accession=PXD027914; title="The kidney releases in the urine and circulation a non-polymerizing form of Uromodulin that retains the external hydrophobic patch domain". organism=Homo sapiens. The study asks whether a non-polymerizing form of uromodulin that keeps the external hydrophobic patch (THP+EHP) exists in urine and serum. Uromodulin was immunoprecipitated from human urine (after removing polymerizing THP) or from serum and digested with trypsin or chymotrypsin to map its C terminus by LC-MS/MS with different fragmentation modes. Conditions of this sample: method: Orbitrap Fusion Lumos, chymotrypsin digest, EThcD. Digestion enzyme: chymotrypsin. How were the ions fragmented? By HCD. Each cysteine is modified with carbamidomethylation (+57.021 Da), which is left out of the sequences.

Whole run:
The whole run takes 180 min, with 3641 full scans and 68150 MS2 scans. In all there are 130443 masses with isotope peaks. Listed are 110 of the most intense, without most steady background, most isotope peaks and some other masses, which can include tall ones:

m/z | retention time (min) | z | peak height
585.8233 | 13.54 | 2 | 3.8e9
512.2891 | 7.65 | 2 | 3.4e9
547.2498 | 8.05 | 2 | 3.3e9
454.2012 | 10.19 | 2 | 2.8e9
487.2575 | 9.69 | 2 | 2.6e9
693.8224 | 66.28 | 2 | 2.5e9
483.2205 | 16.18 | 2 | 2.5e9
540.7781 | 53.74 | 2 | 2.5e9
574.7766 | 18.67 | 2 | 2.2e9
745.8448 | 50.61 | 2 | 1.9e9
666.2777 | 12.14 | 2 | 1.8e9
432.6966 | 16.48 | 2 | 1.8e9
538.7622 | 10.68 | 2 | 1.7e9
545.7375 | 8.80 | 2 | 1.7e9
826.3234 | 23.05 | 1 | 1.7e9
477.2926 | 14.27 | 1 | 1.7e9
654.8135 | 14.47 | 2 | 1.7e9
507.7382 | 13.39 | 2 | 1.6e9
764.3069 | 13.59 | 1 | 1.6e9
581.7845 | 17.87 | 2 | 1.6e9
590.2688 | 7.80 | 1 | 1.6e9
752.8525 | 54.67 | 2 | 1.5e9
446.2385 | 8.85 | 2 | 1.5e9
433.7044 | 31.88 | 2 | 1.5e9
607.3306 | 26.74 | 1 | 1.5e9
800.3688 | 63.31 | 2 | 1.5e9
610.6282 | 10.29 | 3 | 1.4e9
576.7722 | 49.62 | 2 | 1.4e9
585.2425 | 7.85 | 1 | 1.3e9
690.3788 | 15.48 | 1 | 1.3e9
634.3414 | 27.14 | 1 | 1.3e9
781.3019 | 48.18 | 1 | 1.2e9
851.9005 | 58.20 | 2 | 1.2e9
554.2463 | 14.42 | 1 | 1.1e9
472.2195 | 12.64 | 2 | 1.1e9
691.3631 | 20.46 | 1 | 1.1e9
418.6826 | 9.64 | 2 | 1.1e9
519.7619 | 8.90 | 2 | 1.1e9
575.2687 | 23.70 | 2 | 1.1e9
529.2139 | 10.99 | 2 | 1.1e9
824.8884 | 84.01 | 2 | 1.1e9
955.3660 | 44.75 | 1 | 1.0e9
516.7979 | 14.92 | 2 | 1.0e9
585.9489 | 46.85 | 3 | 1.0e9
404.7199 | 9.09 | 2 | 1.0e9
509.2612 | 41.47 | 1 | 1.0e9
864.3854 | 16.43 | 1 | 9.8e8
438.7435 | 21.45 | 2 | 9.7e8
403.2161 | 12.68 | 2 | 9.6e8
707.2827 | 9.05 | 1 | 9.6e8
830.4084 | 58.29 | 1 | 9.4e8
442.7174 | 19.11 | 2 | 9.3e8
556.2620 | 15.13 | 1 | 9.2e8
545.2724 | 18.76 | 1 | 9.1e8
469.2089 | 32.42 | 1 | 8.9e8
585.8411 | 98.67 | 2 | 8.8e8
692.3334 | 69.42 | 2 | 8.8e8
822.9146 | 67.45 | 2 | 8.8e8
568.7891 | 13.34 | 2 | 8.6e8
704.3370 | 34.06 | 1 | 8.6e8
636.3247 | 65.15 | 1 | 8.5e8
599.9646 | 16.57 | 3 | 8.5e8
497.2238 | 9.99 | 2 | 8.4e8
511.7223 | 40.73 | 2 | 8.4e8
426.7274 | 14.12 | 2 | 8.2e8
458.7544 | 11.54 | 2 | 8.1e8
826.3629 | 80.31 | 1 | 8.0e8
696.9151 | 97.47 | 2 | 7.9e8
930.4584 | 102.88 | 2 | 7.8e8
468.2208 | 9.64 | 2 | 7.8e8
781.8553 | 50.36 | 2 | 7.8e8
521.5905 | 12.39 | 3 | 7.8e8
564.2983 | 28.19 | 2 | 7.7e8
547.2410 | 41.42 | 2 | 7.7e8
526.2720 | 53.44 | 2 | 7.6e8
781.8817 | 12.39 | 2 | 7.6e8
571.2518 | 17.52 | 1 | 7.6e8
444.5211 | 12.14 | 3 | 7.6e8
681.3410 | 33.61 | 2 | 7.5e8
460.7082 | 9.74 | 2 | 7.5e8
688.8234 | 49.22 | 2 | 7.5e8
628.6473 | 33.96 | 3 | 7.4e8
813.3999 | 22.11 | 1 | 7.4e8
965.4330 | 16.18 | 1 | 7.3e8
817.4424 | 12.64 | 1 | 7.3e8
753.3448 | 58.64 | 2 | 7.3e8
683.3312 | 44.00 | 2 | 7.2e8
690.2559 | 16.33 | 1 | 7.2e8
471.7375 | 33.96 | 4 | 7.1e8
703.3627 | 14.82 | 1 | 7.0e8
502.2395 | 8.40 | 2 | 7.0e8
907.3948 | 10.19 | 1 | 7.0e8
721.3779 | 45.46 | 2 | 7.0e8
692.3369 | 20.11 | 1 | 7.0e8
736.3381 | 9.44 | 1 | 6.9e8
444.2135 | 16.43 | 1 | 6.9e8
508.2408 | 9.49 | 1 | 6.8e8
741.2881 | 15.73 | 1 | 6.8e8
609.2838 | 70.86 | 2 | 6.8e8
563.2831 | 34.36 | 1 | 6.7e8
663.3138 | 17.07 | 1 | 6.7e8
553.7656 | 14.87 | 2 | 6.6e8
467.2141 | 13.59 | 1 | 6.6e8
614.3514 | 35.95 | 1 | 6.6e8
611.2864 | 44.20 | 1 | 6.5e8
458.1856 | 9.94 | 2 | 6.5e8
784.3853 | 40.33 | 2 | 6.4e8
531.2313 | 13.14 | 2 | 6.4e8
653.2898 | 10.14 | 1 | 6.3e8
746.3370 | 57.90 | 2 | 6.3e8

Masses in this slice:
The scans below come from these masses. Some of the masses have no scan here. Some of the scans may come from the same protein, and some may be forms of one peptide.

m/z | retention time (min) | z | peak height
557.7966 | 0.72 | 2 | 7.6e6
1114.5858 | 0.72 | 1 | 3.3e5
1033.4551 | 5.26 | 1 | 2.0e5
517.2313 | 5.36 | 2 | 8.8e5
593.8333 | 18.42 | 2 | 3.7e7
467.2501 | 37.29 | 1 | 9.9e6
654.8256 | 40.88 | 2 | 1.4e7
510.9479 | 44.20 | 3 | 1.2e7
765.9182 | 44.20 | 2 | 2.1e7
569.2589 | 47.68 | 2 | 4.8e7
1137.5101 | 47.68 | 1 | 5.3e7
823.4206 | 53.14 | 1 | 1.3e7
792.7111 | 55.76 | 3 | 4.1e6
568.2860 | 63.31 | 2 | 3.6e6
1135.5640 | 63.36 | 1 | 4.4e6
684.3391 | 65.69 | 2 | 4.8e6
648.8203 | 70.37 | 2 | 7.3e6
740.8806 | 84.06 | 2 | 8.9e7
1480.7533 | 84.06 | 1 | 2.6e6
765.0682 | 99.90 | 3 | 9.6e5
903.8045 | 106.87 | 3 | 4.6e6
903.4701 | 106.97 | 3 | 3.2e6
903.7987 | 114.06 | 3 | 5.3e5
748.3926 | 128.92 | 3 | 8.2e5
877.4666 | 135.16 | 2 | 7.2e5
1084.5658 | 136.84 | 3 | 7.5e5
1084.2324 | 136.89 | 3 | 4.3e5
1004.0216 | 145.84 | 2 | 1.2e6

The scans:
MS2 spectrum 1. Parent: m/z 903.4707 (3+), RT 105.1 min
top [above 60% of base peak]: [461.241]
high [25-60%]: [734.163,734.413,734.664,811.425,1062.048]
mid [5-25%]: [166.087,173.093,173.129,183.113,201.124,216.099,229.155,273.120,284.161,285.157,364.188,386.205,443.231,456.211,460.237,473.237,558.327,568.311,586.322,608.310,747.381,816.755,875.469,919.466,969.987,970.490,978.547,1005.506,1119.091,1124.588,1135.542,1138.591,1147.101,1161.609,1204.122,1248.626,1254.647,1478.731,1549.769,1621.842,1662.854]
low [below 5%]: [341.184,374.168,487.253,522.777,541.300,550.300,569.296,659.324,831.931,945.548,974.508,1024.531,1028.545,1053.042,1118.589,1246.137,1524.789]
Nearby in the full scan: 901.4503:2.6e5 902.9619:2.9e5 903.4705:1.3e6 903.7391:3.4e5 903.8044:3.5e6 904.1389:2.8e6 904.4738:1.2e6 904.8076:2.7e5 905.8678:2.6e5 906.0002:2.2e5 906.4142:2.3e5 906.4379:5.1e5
Match: VTTNGIIATSEPPAKESHPGLFPPTF, probability 99%
Peak identities: y1 (166.087); int AT (173.093); a2 (173.129); b2-H2O (183.113); b2 (201.124); int TN (216.099); int TNG (273.120); b3-H2O (284.161); int NGI (285.157); y3 (364.188); int TTNG (374.168); int TNGI (386.205); y4-H2O (443.231); b5-NH3 (456.211); y4 (461.241); b5 (473.237); a6 (558.327); b6-H2O (568.311); b6-NH3 (569.296); b6 (586.322); y5 (608.310); y15^2+ (811.425); y8 (875.469); y17^2+ (919.466); y18^2+ (969.987); y18^2+ M+1 (970.490); y19^2+ (1005.506); y20-H2O^2+ (1053.042); y20^2+ (1062.048); y21^2+ (1118.589); y21^2+ M+1 (1119.091); b22^2+ (1124.588); y22-NH3^2+ (1138.591); y22^2+ (1147.101); y23^2+ (1204.122); y24-NH3^2+ (1246.137); y24^2+ (1254.647); y14 (1524.789); y15 (1621.842)

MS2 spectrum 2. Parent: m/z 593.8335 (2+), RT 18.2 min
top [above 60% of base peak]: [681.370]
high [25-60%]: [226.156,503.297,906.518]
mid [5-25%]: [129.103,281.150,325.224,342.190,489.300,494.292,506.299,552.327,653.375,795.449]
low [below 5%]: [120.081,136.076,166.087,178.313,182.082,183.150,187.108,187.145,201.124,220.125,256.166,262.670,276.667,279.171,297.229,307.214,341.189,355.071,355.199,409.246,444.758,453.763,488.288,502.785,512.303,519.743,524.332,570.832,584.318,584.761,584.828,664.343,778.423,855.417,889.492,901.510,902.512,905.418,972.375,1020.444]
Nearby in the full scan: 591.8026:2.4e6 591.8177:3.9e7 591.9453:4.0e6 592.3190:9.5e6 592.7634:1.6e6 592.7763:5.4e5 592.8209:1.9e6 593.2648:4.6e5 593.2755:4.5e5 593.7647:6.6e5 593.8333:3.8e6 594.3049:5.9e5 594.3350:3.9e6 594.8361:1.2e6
Match: RGQPLEPKVY, probability 99%
Peak identities: Imm-Y (136.076); y1 (182.082); int PK (226.156); b5^2+ (276.667); y2 (281.150); int PKV (325.224); b6^2+ (341.189); b3 (342.190); int EPK (355.199); y3 (409.246); b8-H2O^2+ (444.758); b8^2+ (453.763); y4-H2O (488.288); b9-H2O^2+ (494.292); b9^2+ (503.297); y4 (506.299); a5 (524.332); b5 (552.327); prec-H2O^2+ (584.828); a6 (653.375); b6-NH3 (664.343); b6 (681.370); b7 (778.423); b8-NH3 (889.492); b8 (906.518)

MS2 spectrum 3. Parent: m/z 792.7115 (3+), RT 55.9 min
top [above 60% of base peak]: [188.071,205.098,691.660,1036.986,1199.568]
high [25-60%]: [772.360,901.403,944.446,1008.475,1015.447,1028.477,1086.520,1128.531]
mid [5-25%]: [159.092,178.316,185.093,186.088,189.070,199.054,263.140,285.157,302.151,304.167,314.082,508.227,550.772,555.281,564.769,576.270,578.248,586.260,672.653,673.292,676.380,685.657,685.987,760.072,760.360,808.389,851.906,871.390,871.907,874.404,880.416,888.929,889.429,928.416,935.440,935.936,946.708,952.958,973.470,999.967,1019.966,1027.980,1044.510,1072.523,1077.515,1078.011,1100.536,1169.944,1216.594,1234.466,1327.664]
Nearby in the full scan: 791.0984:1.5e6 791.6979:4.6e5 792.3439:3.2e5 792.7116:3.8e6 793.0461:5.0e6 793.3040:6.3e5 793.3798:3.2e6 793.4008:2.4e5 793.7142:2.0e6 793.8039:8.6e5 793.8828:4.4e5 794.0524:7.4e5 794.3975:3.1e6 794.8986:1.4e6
Match: ANDRESVENLAKSSNSGQQGVW, probability 99%
Peak identities: Imm-W (159.092); b2 (186.088); y1 (205.098); int QGV (285.157); y2 (304.167); b9^2+ (508.227); b10^2+ (564.769); b5 (586.260); b6 (673.292); b7 (772.360); b15^2+ (808.389); b16^2+ (851.906); b17-NH3^2+ (871.907); b17^2+ (880.416); b8 (901.403); b18-H2O^2+ (935.440); b18-NH3^2+ (935.936); b18^2+ (944.446); b19-NH3^2+ (999.967); b19^2+ (1008.475); b9 (1015.447); b20-H2O^2+ (1027.980); b20-NH3^2+ (1028.477); b20^2+ (1036.986); b21-H2O^2+ (1077.515); b21-NH3^2+ (1078.011); b21^2+ (1086.520); a10 (1100.536); b10 (1128.531); b11 (1199.568); b12 (1327.664)

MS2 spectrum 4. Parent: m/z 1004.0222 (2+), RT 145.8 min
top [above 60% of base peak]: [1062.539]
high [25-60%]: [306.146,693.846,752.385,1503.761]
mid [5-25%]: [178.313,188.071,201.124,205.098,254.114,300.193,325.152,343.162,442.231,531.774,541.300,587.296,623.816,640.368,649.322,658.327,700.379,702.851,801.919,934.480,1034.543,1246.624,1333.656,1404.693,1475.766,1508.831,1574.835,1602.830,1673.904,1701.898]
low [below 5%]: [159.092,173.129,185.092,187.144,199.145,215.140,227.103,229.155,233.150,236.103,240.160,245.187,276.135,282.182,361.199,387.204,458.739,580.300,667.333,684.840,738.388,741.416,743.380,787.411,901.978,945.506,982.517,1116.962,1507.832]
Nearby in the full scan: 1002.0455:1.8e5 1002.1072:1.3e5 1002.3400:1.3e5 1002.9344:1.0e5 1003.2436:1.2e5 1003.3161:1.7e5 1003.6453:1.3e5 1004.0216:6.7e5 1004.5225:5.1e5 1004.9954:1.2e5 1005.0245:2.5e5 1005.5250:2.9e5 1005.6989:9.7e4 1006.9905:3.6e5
Match: RGFPEISFQPSSAVVVTW, probability 99%
Peak identities: Imm-W (159.092); int IS-CO (173.129); int PS (185.092); int VV (199.145); int IS (201.124); y1 (205.098); int PE (227.103); int FQ (276.135); int VVT-H2O (282.182); int VVT (300.193); y2 (306.146); int PSSA (343.162); b3 (361.199); y3-H2O (387.204); int PSSAV (442.231); b9^2+ (531.774); int PSSAVV (541.300); b10^2+ (580.300); b5 (587.296); b11^2+ (623.816); b12-H2O^2+ (658.327); b12^2+ (667.333); b13-H2O^2+ (693.846); b6 (700.379); b13^2+ (702.851); b14-H2O^2+ (743.380); b14^2+ (752.385); b7 (787.411); b15^2+ (801.919); b17^2+ (901.978); b8 (934.480); y9 (945.506); a9 (1034.543); b9 (1062.539); b11 (1246.624); b12 (1333.656); b13 (1404.693); a14 (1475.766); b14 (1503.761); a15 (1574.835); b15 (1602.830); a16 (1673.904); b16 (1701.898)

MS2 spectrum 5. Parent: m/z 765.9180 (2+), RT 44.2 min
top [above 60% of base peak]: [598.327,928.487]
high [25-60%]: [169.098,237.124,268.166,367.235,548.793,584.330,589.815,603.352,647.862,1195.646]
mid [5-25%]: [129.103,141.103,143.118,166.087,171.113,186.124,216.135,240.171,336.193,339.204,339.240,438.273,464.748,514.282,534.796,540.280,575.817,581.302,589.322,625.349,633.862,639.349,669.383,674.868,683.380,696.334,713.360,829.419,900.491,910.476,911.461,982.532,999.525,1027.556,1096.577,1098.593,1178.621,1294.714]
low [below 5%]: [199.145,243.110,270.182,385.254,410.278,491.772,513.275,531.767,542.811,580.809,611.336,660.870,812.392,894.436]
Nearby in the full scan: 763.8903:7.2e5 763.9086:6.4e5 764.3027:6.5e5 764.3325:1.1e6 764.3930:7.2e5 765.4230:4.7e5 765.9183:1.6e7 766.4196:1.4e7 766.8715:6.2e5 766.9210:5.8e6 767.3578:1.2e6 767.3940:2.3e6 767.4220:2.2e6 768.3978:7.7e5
Match: SKKENNQVPAVVAF, probability 99%
Peak identities: int PA-CO (141.103); int AV-CO (143.118); y1 (166.087); int PA (169.098); int AV (171.113); int VV (199.145); b2 (216.135); y2 (237.124); int NQ (243.110); int VPA (268.166); int AVV (270.182); y3 (336.193); int VPAV (367.235); int PAVVA (438.273); b8^2+ (464.748); b9^2+ (513.275); b10-NH3^2+ (540.280); b10^2+ (548.793); b11-H2O^2+ (589.322); b11-NH3^2+ (589.815); b11^2+ (598.327); y6 (603.352); b12-NH3^2+ (639.349); b12^2+ (647.862); b13-NH3^2+ (674.868); b13^2+ (683.380); b7-NH3 (812.392); b7 (829.419); a8 (900.491); b8-H2O (910.476); b8-NH3 (911.461); b8 (928.487); b10 (1096.577); b11-NH3 (1178.621); b11 (1195.646); b12 (1294.714)

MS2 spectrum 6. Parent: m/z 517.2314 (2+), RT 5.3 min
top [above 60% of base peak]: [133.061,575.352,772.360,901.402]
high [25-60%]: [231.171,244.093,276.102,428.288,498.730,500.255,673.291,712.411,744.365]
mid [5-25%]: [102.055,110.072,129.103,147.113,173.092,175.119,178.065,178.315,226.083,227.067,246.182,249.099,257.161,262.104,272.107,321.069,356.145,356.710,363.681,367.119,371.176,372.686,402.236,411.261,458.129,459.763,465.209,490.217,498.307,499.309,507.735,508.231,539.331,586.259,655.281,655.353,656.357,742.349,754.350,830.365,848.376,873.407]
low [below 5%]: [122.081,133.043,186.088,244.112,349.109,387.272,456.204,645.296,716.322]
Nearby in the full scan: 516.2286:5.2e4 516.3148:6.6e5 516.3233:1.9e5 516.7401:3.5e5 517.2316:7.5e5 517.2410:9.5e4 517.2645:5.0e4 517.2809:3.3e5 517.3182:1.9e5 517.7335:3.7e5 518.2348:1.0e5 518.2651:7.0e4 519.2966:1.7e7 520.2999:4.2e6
Against scan 3, this peptide measures about 1342.66 Da lighter. Recurring here: that scan's b2, b5, b6, b7 and b8.
Match: ANDRESVEN, probability 99%
Peak identities: Imm-E (102.055); y1 (133.061); b2 (186.088); y2-H2O (244.093); y2 (262.104); prec-H2O^2+ (508.231); b5 (586.259); a6 (645.296); b6-H2O (655.281); b6 (673.291); y6-NH3 (716.322); a7 (744.365); b7-H2O (754.350); b7 (772.360); y7-H2O (830.365); y7 (848.376); a8 (873.407); b8 (901.402)

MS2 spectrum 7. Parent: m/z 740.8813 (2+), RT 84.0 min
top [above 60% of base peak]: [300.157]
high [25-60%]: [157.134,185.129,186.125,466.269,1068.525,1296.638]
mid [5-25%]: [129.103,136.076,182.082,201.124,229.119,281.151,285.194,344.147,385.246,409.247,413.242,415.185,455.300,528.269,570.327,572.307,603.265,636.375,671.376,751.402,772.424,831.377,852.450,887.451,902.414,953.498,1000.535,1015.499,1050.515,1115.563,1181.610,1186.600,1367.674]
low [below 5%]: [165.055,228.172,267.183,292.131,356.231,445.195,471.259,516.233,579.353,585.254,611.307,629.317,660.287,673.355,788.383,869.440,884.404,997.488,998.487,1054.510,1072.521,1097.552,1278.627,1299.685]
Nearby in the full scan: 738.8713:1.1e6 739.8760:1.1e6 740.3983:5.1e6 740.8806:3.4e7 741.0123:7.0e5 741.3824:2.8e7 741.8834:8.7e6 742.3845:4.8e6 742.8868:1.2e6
Match: LADLDTTDGLGKVY, probability 99%
Peak identities: Imm-Y (136.076); a2 (157.134); y1 (182.082); b2 (185.129); int GK (186.125); int DL-CO (201.124); int KV (228.172); int DL (229.119); y2 (281.151); int GKV (285.194); b3 (300.157); int DLD (344.147); int GLGK (356.231); a4 (385.246); y3 (409.247); b4 (413.242); int ADLD (415.185); int DLDT (445.195); y4 (466.269); b5 (528.269); y5 (579.353); b6-H2O (611.307); b6 (629.317); y6 (636.375); y7 (751.402); y8 (852.450); b9-H2O (884.404); b9 (902.414); y9 (953.498); b10-H2O (997.488); b10-H2O M+1 (998.487); b10 (1015.499); y10-H2O (1050.515); b11-H2O (1054.510); y10 (1068.525); b11 (1072.521); y11 (1181.610); y12-H2O (1278.627); y12 (1296.638); b13 (1299.685); y13 (1367.674)

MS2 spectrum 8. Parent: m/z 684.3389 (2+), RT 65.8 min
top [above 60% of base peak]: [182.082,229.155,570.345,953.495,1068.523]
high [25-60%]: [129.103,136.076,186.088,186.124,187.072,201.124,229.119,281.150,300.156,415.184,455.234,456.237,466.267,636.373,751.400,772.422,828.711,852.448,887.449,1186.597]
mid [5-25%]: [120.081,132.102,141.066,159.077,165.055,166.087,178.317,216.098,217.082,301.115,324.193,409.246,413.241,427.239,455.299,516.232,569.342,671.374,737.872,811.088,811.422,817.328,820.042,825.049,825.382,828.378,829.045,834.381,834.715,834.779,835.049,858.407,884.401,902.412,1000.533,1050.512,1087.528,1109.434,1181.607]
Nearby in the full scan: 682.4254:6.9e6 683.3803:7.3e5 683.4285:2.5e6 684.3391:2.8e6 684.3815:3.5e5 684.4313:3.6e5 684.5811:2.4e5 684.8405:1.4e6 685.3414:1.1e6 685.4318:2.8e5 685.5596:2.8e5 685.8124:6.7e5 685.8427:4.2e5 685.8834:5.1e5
Compared with scan 7, this peptide measures about 113.08 Da lighter. The peaks in common include that scan's y3, y4, y6, y7, y8, y9, y10 and y11. Moved by the same mass: scan 7's b3 to 187.072 (b2 here), b4 to 300.156 (b3 here), b5 to 415.184 (b4 here), b6 to 516.232 (b5 here), b10 to 902.412 (b9 here).
Match: ADLDTTDGLGKVY, probability 99%
Peak identities: Imm-Y (136.076); a2 (159.077); y1 (182.082); int GK (186.124); b2 (187.072); int DL-CO (201.124); int DT (217.082); int DL (229.119); y2 (281.150); b3 (300.156); y3 (409.246); b4 (415.184); y4 (466.267); b5 (516.232); y6 (636.373); y7 (751.400); y8 (852.448); b9-H2O (884.401); b9 (902.412); y9 (953.495); y10-H2O (1050.512); y10 (1068.523); b11 (1087.528); y11 (1181.607); b12 (1186.597)

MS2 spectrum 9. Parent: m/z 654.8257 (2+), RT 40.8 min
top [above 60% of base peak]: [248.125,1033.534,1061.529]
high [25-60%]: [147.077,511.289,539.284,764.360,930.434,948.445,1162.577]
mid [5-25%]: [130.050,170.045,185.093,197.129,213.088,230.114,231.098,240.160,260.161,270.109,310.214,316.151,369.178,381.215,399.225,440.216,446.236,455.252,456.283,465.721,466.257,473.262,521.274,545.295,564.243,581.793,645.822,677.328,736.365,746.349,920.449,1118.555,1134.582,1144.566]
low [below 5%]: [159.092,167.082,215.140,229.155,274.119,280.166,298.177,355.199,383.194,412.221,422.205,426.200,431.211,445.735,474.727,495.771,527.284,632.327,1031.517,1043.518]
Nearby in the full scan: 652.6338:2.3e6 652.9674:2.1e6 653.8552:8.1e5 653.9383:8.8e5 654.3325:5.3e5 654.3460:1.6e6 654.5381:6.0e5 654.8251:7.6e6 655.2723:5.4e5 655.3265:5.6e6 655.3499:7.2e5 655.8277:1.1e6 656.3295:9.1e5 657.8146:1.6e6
Match: YREDLSPSITQ, probability 99%
Peak identities: y1-NH3 (130.050); y1 (147.077); int SP-H2O (167.082); int SP (185.093); int IT-H2O (197.129); int IT (215.140); y2-H2O (230.114); y2-NH3 (231.098); y2 (248.125); int LSP-H2O (280.166); int LSP (298.177); int DLS (316.151); int PSIT (399.225); b7-H2O^2+ (422.205); b7^2+ (431.211); b8-H2O^2+ (465.721); b8^2+ (474.727); y5-H2O (527.284); y5 (545.295); b4 (564.243); b10^2+ (581.793); y6 (632.327); prec-H2O^2+ (645.822); b5 (677.328); a6 (736.365); b6-H2O (746.349); b6 (764.360); a8 (920.449); b8-H2O (930.434); b8 (948.445); a9 (1033.534); b9-H2O (1043.518); b9 (1061.529); a10 (1134.582); b10-H2O (1144.566); b10 (1162.577)

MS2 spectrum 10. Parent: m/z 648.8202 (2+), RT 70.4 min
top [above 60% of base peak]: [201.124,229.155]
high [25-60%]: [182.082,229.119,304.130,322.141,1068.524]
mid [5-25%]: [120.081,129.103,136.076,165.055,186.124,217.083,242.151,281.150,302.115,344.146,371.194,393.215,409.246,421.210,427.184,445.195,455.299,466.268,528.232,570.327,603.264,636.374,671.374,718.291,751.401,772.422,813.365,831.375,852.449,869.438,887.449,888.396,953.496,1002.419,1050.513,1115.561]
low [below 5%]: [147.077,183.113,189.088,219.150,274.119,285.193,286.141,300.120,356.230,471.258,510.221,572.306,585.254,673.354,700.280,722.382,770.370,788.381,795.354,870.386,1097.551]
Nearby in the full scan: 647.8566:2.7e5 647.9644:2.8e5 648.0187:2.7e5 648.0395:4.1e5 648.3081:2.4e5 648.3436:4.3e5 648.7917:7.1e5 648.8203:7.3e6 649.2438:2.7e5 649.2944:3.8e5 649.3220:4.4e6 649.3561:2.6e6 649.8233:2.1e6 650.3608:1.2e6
Against scan 8, this peptide measures about 71.04 Da lighter. Recurring here: scan 8's y2, y3, y4, y6, y7, y8, y9 and y10. Moved by the same mass: that scan's b3 to 229.119 (b2 here), b4 to 344.146 (b3 here), b5 to 445.195 (b4 here), b9 to 831.375 (b8 here), b12 to 1115.561 (b11 here).
Match: DLDTTDGLGKVY, probability 99%
Peak identities: Imm-Y (136.076); y1 (182.082); int GK (186.124); int DT-CO (189.088); a2 (201.124); int DT (217.083); b2 (229.119); y2 (281.150); int GKV (285.193); int DGL (286.141); b3 (344.146); int GLGK (356.230); y3 (409.246); b4-H2O (427.184); b4 (445.195); y4 (466.268); b5-H2O (528.232); y6 (636.374); b7-H2O (700.280); b7 (718.291); y7 (751.401); b8-H2O (813.365); b8 (831.375); y8 (852.449); b9-H2O (870.386); b9 (888.396); y9 (953.496); y10-H2O (1050.513); y10 (1068.524); b11-H2O (1097.551); b11 (1115.561)

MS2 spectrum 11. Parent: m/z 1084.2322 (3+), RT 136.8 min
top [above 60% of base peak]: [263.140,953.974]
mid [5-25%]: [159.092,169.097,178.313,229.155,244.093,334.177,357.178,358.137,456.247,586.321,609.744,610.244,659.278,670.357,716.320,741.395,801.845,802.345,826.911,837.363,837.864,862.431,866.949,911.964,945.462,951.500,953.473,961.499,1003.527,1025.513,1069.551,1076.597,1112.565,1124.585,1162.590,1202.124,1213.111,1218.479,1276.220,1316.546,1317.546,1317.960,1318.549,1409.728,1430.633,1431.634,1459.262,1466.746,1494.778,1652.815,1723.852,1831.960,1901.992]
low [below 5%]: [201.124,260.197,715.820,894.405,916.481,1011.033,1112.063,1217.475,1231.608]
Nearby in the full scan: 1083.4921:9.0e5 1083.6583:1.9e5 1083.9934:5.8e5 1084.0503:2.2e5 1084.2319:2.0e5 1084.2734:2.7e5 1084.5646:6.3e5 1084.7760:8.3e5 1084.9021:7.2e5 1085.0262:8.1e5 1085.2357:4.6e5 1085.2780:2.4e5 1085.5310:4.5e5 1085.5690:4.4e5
Relative to scan 1, this peptide measures about 542.28 Da heavier. Shared peaks include scan 1's b2, b6 and b22^2+. Shifted by that mass: scan 1's y4 to 1003.527 (y10 here).
Match: VTTNGIIATSEPPAKESHPGLFPPTFGAVAPF, probability 60%
Peak identities: b2 (201.124); y2 (263.140); y3 (334.177); b6 (586.321); y10 (1003.527); b11-H2O (1069.551); b22^2+ (1124.585); b28^2+ (1409.728); b29^2+ (1459.262); y29-NH3^2+ (1466.746); b30^2+ (1494.778)

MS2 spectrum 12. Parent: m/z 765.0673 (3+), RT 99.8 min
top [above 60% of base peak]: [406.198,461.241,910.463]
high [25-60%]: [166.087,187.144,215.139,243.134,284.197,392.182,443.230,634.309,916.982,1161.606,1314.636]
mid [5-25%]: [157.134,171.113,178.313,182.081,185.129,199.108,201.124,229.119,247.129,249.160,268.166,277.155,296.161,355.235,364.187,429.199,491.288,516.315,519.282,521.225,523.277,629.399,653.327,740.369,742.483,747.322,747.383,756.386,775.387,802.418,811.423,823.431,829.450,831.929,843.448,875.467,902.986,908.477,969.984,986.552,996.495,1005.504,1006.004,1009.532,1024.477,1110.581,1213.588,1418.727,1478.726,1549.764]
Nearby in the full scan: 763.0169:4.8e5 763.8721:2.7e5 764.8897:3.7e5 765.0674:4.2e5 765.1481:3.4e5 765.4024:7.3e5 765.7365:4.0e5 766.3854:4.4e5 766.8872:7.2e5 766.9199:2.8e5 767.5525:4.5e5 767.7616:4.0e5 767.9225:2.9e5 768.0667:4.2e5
Relative to scan 1, this peptide measures about 415.21 Da lighter. The peaks in common include scan 1's y1, y3, y4, y8, y15^2+, y18^2+ and y19^2+. Moved by the same mass, divided by the ion's charge: scan 1's b6 to 171.113 (b2 here), b22^2+ to 916.982 (b18^2+ here).
Match: GIIATSEPPAKESHPGLFPPTF, probability 90%
Peak identities: y1 (166.087); b2 (171.113); int PGL (268.166); b3 (284.197); int PPT (296.161); b4 (355.235); y3 (364.187); y4-H2O (443.230); y4 (461.241); y15-H2O^2+ (802.418); y15^2+ (811.423); b17^2+ (843.448); y8 (875.467); b18-NH3^2+ (908.477); y17-H2O^2+ (910.463); b18^2+ (916.982); y18^2+ (969.984); y19-H2O^2+ (996.495); y19^2+ (1005.504); y19^2+ M+1 (1006.004); b14 (1418.727)

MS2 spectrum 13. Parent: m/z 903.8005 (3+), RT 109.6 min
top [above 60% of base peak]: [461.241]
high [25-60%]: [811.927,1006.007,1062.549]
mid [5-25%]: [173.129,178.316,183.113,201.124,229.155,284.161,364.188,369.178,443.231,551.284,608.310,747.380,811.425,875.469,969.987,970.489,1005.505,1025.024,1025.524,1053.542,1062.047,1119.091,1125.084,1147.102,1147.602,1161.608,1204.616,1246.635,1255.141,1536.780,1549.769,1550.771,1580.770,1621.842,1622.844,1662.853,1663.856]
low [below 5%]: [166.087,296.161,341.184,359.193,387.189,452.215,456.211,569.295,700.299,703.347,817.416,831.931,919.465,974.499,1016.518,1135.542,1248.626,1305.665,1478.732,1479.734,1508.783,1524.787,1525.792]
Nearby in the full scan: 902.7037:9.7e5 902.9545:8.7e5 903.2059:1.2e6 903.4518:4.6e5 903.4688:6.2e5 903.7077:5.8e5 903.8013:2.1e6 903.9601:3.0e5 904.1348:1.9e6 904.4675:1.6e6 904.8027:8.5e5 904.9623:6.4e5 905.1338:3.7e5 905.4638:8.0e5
Compared with scan 1, the neutral mass is about 0.99 Da heavier. The peaks in common include that scan's y14, y15, y15^2+, y17^2+, y18^2+, y19^2+, y20^2+ and y22^2+. Shifted by that mass, divided by the ion's charge: that scan's b22^2+ to 1125.084, y23^2+ to 1204.616, y24^2+ to 1255.141.
Match: VTTN[+0.9840]GIIATSEPPAKESHPGLFPPTF, probability 95%
Peak identities: y1 (166.087); a2 (173.129); b2-H2O (183.113); b2 (201.124); b3-H2O (284.161); int PPT (296.161); y3 (364.188); int TN[+0.9840]GI (387.189); y4-H2O (443.231); b5-H2O (456.211); y4 (461.241); b6-H2O (569.295); y5 (608.310); y15^2+ (811.425); y15^2+ M+1 (811.927); y8 (875.469); y17^2+ (919.465); y18^2+ (969.987); y18^2+ M+1 (970.489); y19^2+ (1005.505); y19^2+ M+1 (1006.007); y20-NH3^2+ (1053.542); y20^2+ (1062.047); y20^2+ M+1 (1062.549); b22^2+ (1125.084); y22^2+ (1147.102); y22^2+ M+1 (1147.602); y23^2+ (1204.616); y24-NH3^2+ (1246.635); y24^2+ (1255.141); y25^2+ (1305.665); y14 (1524.787); y14 M+1 (1525.792); y15 (1621.842); y15 M+1 (1622.844)

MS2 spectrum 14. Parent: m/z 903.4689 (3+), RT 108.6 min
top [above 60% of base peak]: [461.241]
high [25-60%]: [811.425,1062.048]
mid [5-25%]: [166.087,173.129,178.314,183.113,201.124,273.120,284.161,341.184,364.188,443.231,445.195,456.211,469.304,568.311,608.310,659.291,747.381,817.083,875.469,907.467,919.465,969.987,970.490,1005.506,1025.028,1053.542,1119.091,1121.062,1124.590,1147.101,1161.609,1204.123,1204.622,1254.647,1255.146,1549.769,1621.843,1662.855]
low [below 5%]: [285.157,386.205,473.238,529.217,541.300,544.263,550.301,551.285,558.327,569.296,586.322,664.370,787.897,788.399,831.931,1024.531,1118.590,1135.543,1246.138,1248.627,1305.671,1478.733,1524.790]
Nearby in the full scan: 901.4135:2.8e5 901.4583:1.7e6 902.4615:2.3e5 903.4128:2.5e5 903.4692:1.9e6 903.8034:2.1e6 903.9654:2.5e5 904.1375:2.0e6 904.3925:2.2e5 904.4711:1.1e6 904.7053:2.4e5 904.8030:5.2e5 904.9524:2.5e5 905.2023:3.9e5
Same precursor as scan 1, but 3 min later. The peaks in common include that scan's y17^2+, y18^2+, y19^2+, y20^2+, y21^2+, y22^2+, y23^2+ and y24^2+.
Match: VTTNGIIATSEPPAKESHPGLFPPTF, probability 99%
Peak identities: y1 (166.087); a2 (173.129); b2-H2O (183.113); b2 (201.124); int TNG (273.120); b3-H2O (284.161); int NGI (285.157); y3 (364.188); int TNGI (386.205); y4-H2O (443.231); b5-NH3 (456.211); y4 (461.241); b5 (473.238); a6 (558.327); b6-H2O (568.311); b6-NH3 (569.296); b6 (586.322); y5 (608.310); y15^2+ (811.425); y8 (875.469); y17^2+ (919.465); y18^2+ (969.987); y18^2+ M+1 (970.490); y19^2+ (1005.506); y20-NH3^2+ (1053.542); y20^2+ (1062.048); y21^2+ (1118.590); y21^2+ M+1 (1119.091); b22^2+ (1124.590); y22^2+ (1147.101); y23^2+ (1204.123); y23^2+ M+1 (1204.622); y24-NH3^2+ (1246.138); y24^2+ (1254.647); y24^2+ M+1 (1255.146); y14 (1524.790); y15 (1621.843)

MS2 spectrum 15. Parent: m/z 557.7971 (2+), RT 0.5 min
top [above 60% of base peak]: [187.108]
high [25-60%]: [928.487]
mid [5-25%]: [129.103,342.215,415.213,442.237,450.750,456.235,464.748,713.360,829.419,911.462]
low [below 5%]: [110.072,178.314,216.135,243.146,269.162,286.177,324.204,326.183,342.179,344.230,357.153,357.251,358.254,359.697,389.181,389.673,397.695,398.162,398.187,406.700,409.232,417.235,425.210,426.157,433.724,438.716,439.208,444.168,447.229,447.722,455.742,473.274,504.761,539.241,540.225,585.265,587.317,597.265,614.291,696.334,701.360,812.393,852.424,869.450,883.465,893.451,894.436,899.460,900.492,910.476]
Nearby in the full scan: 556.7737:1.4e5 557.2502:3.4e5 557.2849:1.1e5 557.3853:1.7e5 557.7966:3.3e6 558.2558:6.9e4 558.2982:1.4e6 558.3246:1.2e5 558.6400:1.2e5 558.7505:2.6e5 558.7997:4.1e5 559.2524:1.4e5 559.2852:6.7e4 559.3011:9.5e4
Against scan 5, the neutral mass is about 416.24 Da lighter. Shared peaks include that scan's b2, b7, b8 and b8^2+. Shifted by that mass: scan 5's y6 to 187.108 (y2 here).
Match: SKKENNQVPA, probability 99%
Peak identities: y2 (187.108); b2 (216.135); y3 (286.177); b6-H2O^2+ (342.179); b3 (344.230); int NNQ (357.153); b7-NH3^2+ (406.700); b7^2+ (415.213); b8-H2O^2+ (455.742); b8-NH3^2+ (456.235); b8^2+ (464.748); b4 (473.274); b9-NH3^2+ (504.761); b5 (587.317); b6 (701.360); b7-NH3 (812.393); b7 (829.419); y8 (899.460); a8 (900.492); b8-H2O (910.476); b8-NH3 (911.462); b8 (928.487)

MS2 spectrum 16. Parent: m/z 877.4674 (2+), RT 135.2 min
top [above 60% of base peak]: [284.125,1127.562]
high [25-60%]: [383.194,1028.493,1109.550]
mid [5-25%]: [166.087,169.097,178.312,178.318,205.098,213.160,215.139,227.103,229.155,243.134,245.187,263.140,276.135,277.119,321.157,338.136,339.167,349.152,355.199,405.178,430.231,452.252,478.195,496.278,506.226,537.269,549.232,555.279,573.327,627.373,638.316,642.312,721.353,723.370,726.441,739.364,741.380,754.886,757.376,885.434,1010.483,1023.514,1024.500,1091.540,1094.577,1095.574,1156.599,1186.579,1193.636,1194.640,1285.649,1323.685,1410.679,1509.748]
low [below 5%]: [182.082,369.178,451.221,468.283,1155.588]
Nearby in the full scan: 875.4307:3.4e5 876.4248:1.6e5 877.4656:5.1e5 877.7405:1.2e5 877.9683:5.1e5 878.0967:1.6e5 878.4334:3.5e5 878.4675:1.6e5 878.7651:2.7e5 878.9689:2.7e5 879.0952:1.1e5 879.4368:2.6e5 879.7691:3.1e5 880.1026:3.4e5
Match: EIGSPATTN[+0.9840]GVVPADVIL, probability 85%
Peak identities: a2 (215.139); b2 (243.134); y2 (245.187); int PAD (284.125); int IGSP (355.199); b4-H2O (369.178); int VPAD (383.194); int PADVI (496.278); b6-H2O (537.269); b6 (555.279); y6 (627.373); b7-H2O (638.316); y7 (726.441); b8-H2O (739.364); b8 (757.376); b11-H2O (1010.483); b11 (1028.493); b12-H2O (1109.550); b12 (1127.562); b15 (1410.679); b16 (1509.748)

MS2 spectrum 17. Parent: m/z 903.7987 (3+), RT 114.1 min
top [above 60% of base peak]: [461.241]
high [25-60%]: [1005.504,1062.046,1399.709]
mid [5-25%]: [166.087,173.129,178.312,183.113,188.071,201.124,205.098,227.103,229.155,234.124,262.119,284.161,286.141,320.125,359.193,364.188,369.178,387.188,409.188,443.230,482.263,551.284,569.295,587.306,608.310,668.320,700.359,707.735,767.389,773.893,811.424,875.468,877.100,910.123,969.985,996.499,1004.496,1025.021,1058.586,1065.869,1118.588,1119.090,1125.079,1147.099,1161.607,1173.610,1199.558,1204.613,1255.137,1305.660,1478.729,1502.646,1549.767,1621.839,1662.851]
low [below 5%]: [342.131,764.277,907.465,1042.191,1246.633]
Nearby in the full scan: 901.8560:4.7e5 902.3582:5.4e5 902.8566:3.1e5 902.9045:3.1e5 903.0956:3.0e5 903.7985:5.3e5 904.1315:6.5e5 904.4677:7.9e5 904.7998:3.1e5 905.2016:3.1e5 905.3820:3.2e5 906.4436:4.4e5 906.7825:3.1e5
Same precursor as scan 13, but 4 min later. Shared peaks include scan 13's y15^2+, y18^2+, y19^2+, y20^2+, y22^2+, y23^2+, y24^2+ and y25^2+.
Match: VTTN[+0.9840]GIIATSEPPAKESHPGLFPPTF, probability 98%
Peak identities: y1 (166.087); a2 (173.129); b2-H2O (183.113); b2 (201.124); int EP (227.103); b3-H2O (284.161); int N[+0.9840]GI (286.141); y3 (364.188); int TN[+0.9840]GI (387.188); y4-H2O (443.230); y4 (461.241); b6-H2O (569.295); b6 (587.306); y5 (608.310); y15^2+ (811.424); y8 (875.468); y18^2+ (969.985); y19-H2O^2+ (996.499); y19^2+ (1005.504); y20^2+ (1062.046); y21^2+ (1118.588); y21^2+ M+1 (1119.090); b22^2+ (1125.079); y22^2+ (1147.099); b23^2+ (1173.610); y23^2+ (1204.613); y24-NH3^2+ (1246.633); y24^2+ (1255.137); y25^2+ (1305.660); y15 (1621.839)

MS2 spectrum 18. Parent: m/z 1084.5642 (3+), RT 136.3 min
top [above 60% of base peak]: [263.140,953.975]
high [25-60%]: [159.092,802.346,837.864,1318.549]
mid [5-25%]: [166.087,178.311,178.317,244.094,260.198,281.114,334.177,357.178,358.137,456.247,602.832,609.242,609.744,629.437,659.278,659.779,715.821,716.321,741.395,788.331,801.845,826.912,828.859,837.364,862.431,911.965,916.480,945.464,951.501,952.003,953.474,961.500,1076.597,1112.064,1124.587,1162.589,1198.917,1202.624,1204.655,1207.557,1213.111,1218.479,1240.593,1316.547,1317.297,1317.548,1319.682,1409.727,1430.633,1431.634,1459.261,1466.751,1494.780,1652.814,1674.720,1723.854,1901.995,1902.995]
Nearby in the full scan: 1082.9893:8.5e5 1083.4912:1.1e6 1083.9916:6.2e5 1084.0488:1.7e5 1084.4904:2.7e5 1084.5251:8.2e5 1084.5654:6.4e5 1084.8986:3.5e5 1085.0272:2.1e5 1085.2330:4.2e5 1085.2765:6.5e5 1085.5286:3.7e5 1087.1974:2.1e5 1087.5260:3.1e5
Match: VTTNGIIATSEPPAKESHPGLFPPTFGAVAPF picked at isotope +1, probability 60%
Peak identities: y1 (166.087); y2 (263.140); y3 (334.177); b22^2+ (1124.587); b28^2+ (1409.727); b29^2+ (1459.261); y29-NH3^2+ (1466.751); b30^2+ (1494.780)

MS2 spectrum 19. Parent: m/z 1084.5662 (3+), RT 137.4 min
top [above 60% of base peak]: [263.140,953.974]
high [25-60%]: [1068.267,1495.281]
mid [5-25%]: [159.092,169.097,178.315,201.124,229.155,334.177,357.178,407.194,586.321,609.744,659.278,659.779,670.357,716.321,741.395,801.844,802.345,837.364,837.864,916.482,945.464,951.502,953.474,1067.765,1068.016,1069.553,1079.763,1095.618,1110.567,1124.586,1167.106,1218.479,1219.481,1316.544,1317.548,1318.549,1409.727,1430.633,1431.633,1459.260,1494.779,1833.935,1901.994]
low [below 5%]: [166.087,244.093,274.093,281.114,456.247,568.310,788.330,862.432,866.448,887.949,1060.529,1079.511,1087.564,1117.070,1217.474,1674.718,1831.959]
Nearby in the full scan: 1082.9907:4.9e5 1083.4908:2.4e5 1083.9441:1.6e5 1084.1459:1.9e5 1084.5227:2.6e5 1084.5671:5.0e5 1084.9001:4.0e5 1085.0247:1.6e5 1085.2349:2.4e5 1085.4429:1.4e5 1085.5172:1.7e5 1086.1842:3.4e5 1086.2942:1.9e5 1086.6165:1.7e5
Match: VTTNGIIATSEPPAKESHPGLFPPTFGAVAPF picked at isotope +1, probability 90%
Peak identities: y1 (166.087); b2 (201.124); y2 (263.140); y3 (334.177); b6-H2O (568.310); b6 (586.321); b11-H2O (1069.553); b11 (1087.564); b22^2+ (1124.586); b28^2+ (1409.727); b29^2+ (1459.260); b30^2+ (1494.779); b30^2+ M+1 (1495.281); b18 (1833.935)

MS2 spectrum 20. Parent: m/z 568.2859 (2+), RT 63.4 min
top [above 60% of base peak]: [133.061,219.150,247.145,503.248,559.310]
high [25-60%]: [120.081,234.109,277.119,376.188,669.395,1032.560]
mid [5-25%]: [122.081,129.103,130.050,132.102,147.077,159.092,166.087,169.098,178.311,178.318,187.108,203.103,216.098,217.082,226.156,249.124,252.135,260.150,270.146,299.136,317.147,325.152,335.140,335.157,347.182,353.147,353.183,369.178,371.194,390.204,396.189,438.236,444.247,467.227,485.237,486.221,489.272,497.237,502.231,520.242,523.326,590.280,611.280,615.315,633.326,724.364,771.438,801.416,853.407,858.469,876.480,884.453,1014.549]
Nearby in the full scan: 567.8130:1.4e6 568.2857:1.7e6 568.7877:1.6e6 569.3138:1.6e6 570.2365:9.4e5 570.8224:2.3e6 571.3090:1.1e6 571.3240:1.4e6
Match: VFEIGSPATTN, probability 99%
Peak identities: Imm-F (120.081); y1 (133.061); int PA (169.098); int TT (203.103); y2-H2O (216.098); y2-NH3 (217.082); a2 (219.150); y2 (234.109); b2 (247.145); int FE-CO (249.124); int PAT-H2O (252.135); int PAT (270.146); int FE (277.119); y3-H2O (317.147); y3 (335.157); int PATT (371.194); b3 (376.188); int FEI (390.204); y5-H2O (485.237); y5-NH3 (486.221); b4 (489.272); y5 (503.248); y6 (590.280); b6-H2O (615.315); b6 (633.326); b8 (801.416); b9-H2O (884.453)

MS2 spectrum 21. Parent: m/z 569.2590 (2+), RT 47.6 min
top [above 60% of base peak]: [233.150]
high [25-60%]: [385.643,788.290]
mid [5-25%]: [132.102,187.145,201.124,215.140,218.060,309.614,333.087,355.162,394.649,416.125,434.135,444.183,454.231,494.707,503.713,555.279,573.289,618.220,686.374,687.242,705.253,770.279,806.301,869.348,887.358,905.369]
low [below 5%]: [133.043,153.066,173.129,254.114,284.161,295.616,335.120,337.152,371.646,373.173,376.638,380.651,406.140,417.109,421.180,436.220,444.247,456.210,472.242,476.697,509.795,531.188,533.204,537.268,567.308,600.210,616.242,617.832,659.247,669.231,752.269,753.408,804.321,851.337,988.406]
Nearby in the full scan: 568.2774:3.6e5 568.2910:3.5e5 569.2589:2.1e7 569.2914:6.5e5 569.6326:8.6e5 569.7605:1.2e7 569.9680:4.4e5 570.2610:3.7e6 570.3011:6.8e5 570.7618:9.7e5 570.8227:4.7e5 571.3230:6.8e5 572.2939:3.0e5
Match: CGDTPSSTVTL, probability 99%
Peak identities: y1 (132.102); a1 (133.043); int TV-CO (173.129); int TV (201.124); y2-H2O (215.140); b2 (218.060); y2 (233.150); b3 (333.087); int TPSS (373.173); a4 (406.140); b4-H2O (416.125); b4 (434.135); int PSSTV (472.242); b5 (531.188); int PSSTVT (573.289); b6-H2O (600.210); b6 (618.220); y7-H2O (686.374); b7-H2O (687.242); b7 (705.253); b8-H2O (788.290); b8 (806.301); b9-H2O (887.358); b9 (905.369); b10-H2O (988.406)

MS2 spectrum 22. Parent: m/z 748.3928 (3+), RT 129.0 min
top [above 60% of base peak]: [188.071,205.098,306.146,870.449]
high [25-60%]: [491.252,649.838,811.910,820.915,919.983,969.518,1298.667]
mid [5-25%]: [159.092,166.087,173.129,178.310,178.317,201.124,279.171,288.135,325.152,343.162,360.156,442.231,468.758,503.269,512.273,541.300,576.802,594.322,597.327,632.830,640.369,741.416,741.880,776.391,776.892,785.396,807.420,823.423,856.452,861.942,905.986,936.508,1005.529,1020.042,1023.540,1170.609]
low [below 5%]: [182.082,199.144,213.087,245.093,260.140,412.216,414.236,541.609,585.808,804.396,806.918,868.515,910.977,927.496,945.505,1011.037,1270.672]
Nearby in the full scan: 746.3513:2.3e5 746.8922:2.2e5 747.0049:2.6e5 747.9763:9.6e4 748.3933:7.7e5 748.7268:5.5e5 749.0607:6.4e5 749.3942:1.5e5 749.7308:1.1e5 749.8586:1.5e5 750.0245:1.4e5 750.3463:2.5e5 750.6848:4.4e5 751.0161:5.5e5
Relative to scan 4, the neutral mass is about 236.13 Da heavier. The peaks in common include scan 4's y1, y2 and y9. Shifted by that mass: that scan's b3 to 597.327 (b5 here), b5 to 823.423 (b7 here), b6 to 936.508 (b8 here), b7 to 1023.540 (b9 here), b8 to 1170.609 (b10 here).
Match: VHRGFPEISFQPSSAVVVTW, probability 99%
Peak identities: Imm-W (159.092); int IS-CO (173.129); int VV (199.144); int IS (201.124); y1 (205.098); y2-H2O (288.135); y2 (306.146); int PSSA (343.162); b7^2+ (412.216); int PSSAV (442.231); b8^2+ (468.758); b9-H2O^2+ (503.269); b9^2+ (512.273); int PSSAVV (541.300); b10-H2O^2+ (576.802); b10^2+ (585.808); b5 (597.327); b11^2+ (649.838); b13^2+ (741.880); b14-H2O^2+ (776.391); b14-H2O^2+ M+1 (776.892); b14^2+ (785.396); b15-H2O^2+ (811.910); b15^2+ (820.915); b7 (823.423); b16-NH3^2+ (861.942); b16^2+ (870.449); b17-H2O^2+ (910.977); b17^2+ (919.983); y9-H2O (927.496); b8 (936.508); y9 (945.505); b18^2+ (969.518); b9-H2O (1005.529); b19-H2O^2+ (1011.037); b19^2+ (1020.042); b9 (1023.540); b10 (1170.609); a11 (1270.672); b11 (1298.667)

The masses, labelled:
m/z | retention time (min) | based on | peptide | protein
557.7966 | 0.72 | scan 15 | SKKENNQVPA | NID1
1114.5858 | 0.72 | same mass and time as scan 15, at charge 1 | SKKENNQVPA | NID1
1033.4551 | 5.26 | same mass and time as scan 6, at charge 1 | ANDRESVEN | NID1
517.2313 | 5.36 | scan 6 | ANDRESVEN | NID1
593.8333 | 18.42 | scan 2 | RGQPLEPKVY | -
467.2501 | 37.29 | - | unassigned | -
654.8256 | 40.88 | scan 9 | YREDLSPSITQ | NID1
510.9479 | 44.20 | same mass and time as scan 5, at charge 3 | SKKENNQVPAVVAF | NID1
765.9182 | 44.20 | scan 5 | SKKENNQVPAVVAF | NID1
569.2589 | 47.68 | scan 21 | CGDTPSSTVTL | -
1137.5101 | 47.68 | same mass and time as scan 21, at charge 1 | CGDTPSSTVTL | -
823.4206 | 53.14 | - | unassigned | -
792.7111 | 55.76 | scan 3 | ANDRESVENLAKSSNSGQQGVW | NID1
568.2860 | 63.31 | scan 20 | VFEIGSPATTN | NID1
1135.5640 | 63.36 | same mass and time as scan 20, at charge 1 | VFEIGSPATTN | NID1
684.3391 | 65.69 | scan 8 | ADLDTTDGLGKVY | NID1
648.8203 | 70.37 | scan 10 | DLDTTDGLGKVY | NID1
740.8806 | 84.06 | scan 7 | LADLDTTDGLGKVY | NID1
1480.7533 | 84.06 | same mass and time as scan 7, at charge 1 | LADLDTTDGLGKVY | NID1
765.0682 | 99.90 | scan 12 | GIIATSEPPAKESHPGLFPPTF | NID1
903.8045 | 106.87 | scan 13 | VTTN[+0.9840]GIIATSEPPAKESHPGLFPPTF | NID1
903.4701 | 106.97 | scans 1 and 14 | VTTNGIIATSEPPAKESHPGLFPPTF | NID1
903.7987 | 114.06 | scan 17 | VTTN[+0.9840]GIIATSEPPAKESHPGLFPPTF | NID1
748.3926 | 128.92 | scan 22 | VHRGFPEISFQPSSAVVVTW | NID1
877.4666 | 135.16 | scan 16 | EIGSPATTN[+0.9840]GVVPADVIL | NID1
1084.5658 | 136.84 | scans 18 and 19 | VTTNGIIATSEPPAKESHPGLFPPTFGAVAPF picked at isotope +1 | NID1
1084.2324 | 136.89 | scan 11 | VTTNGIIATSEPPAKESHPGLFPPTFGAVAPF (uncertain) | NID1, if the peptide is right
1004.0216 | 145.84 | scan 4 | RGFPEISFQPSSAVVVTW | NID1

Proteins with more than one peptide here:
- Scans 1, 3, 4, 5, 6, 7, 8, 9, 10, 12, 13, 14, 15, 16, 17, 19, 20 and 22: 15 peptides of Nidogen-1 (NID1, P14543). These scans cover residues 76-132, 138-157, 208-221 and 240-281 of its 1247 residues. Scans 11 and 18 may belong here too.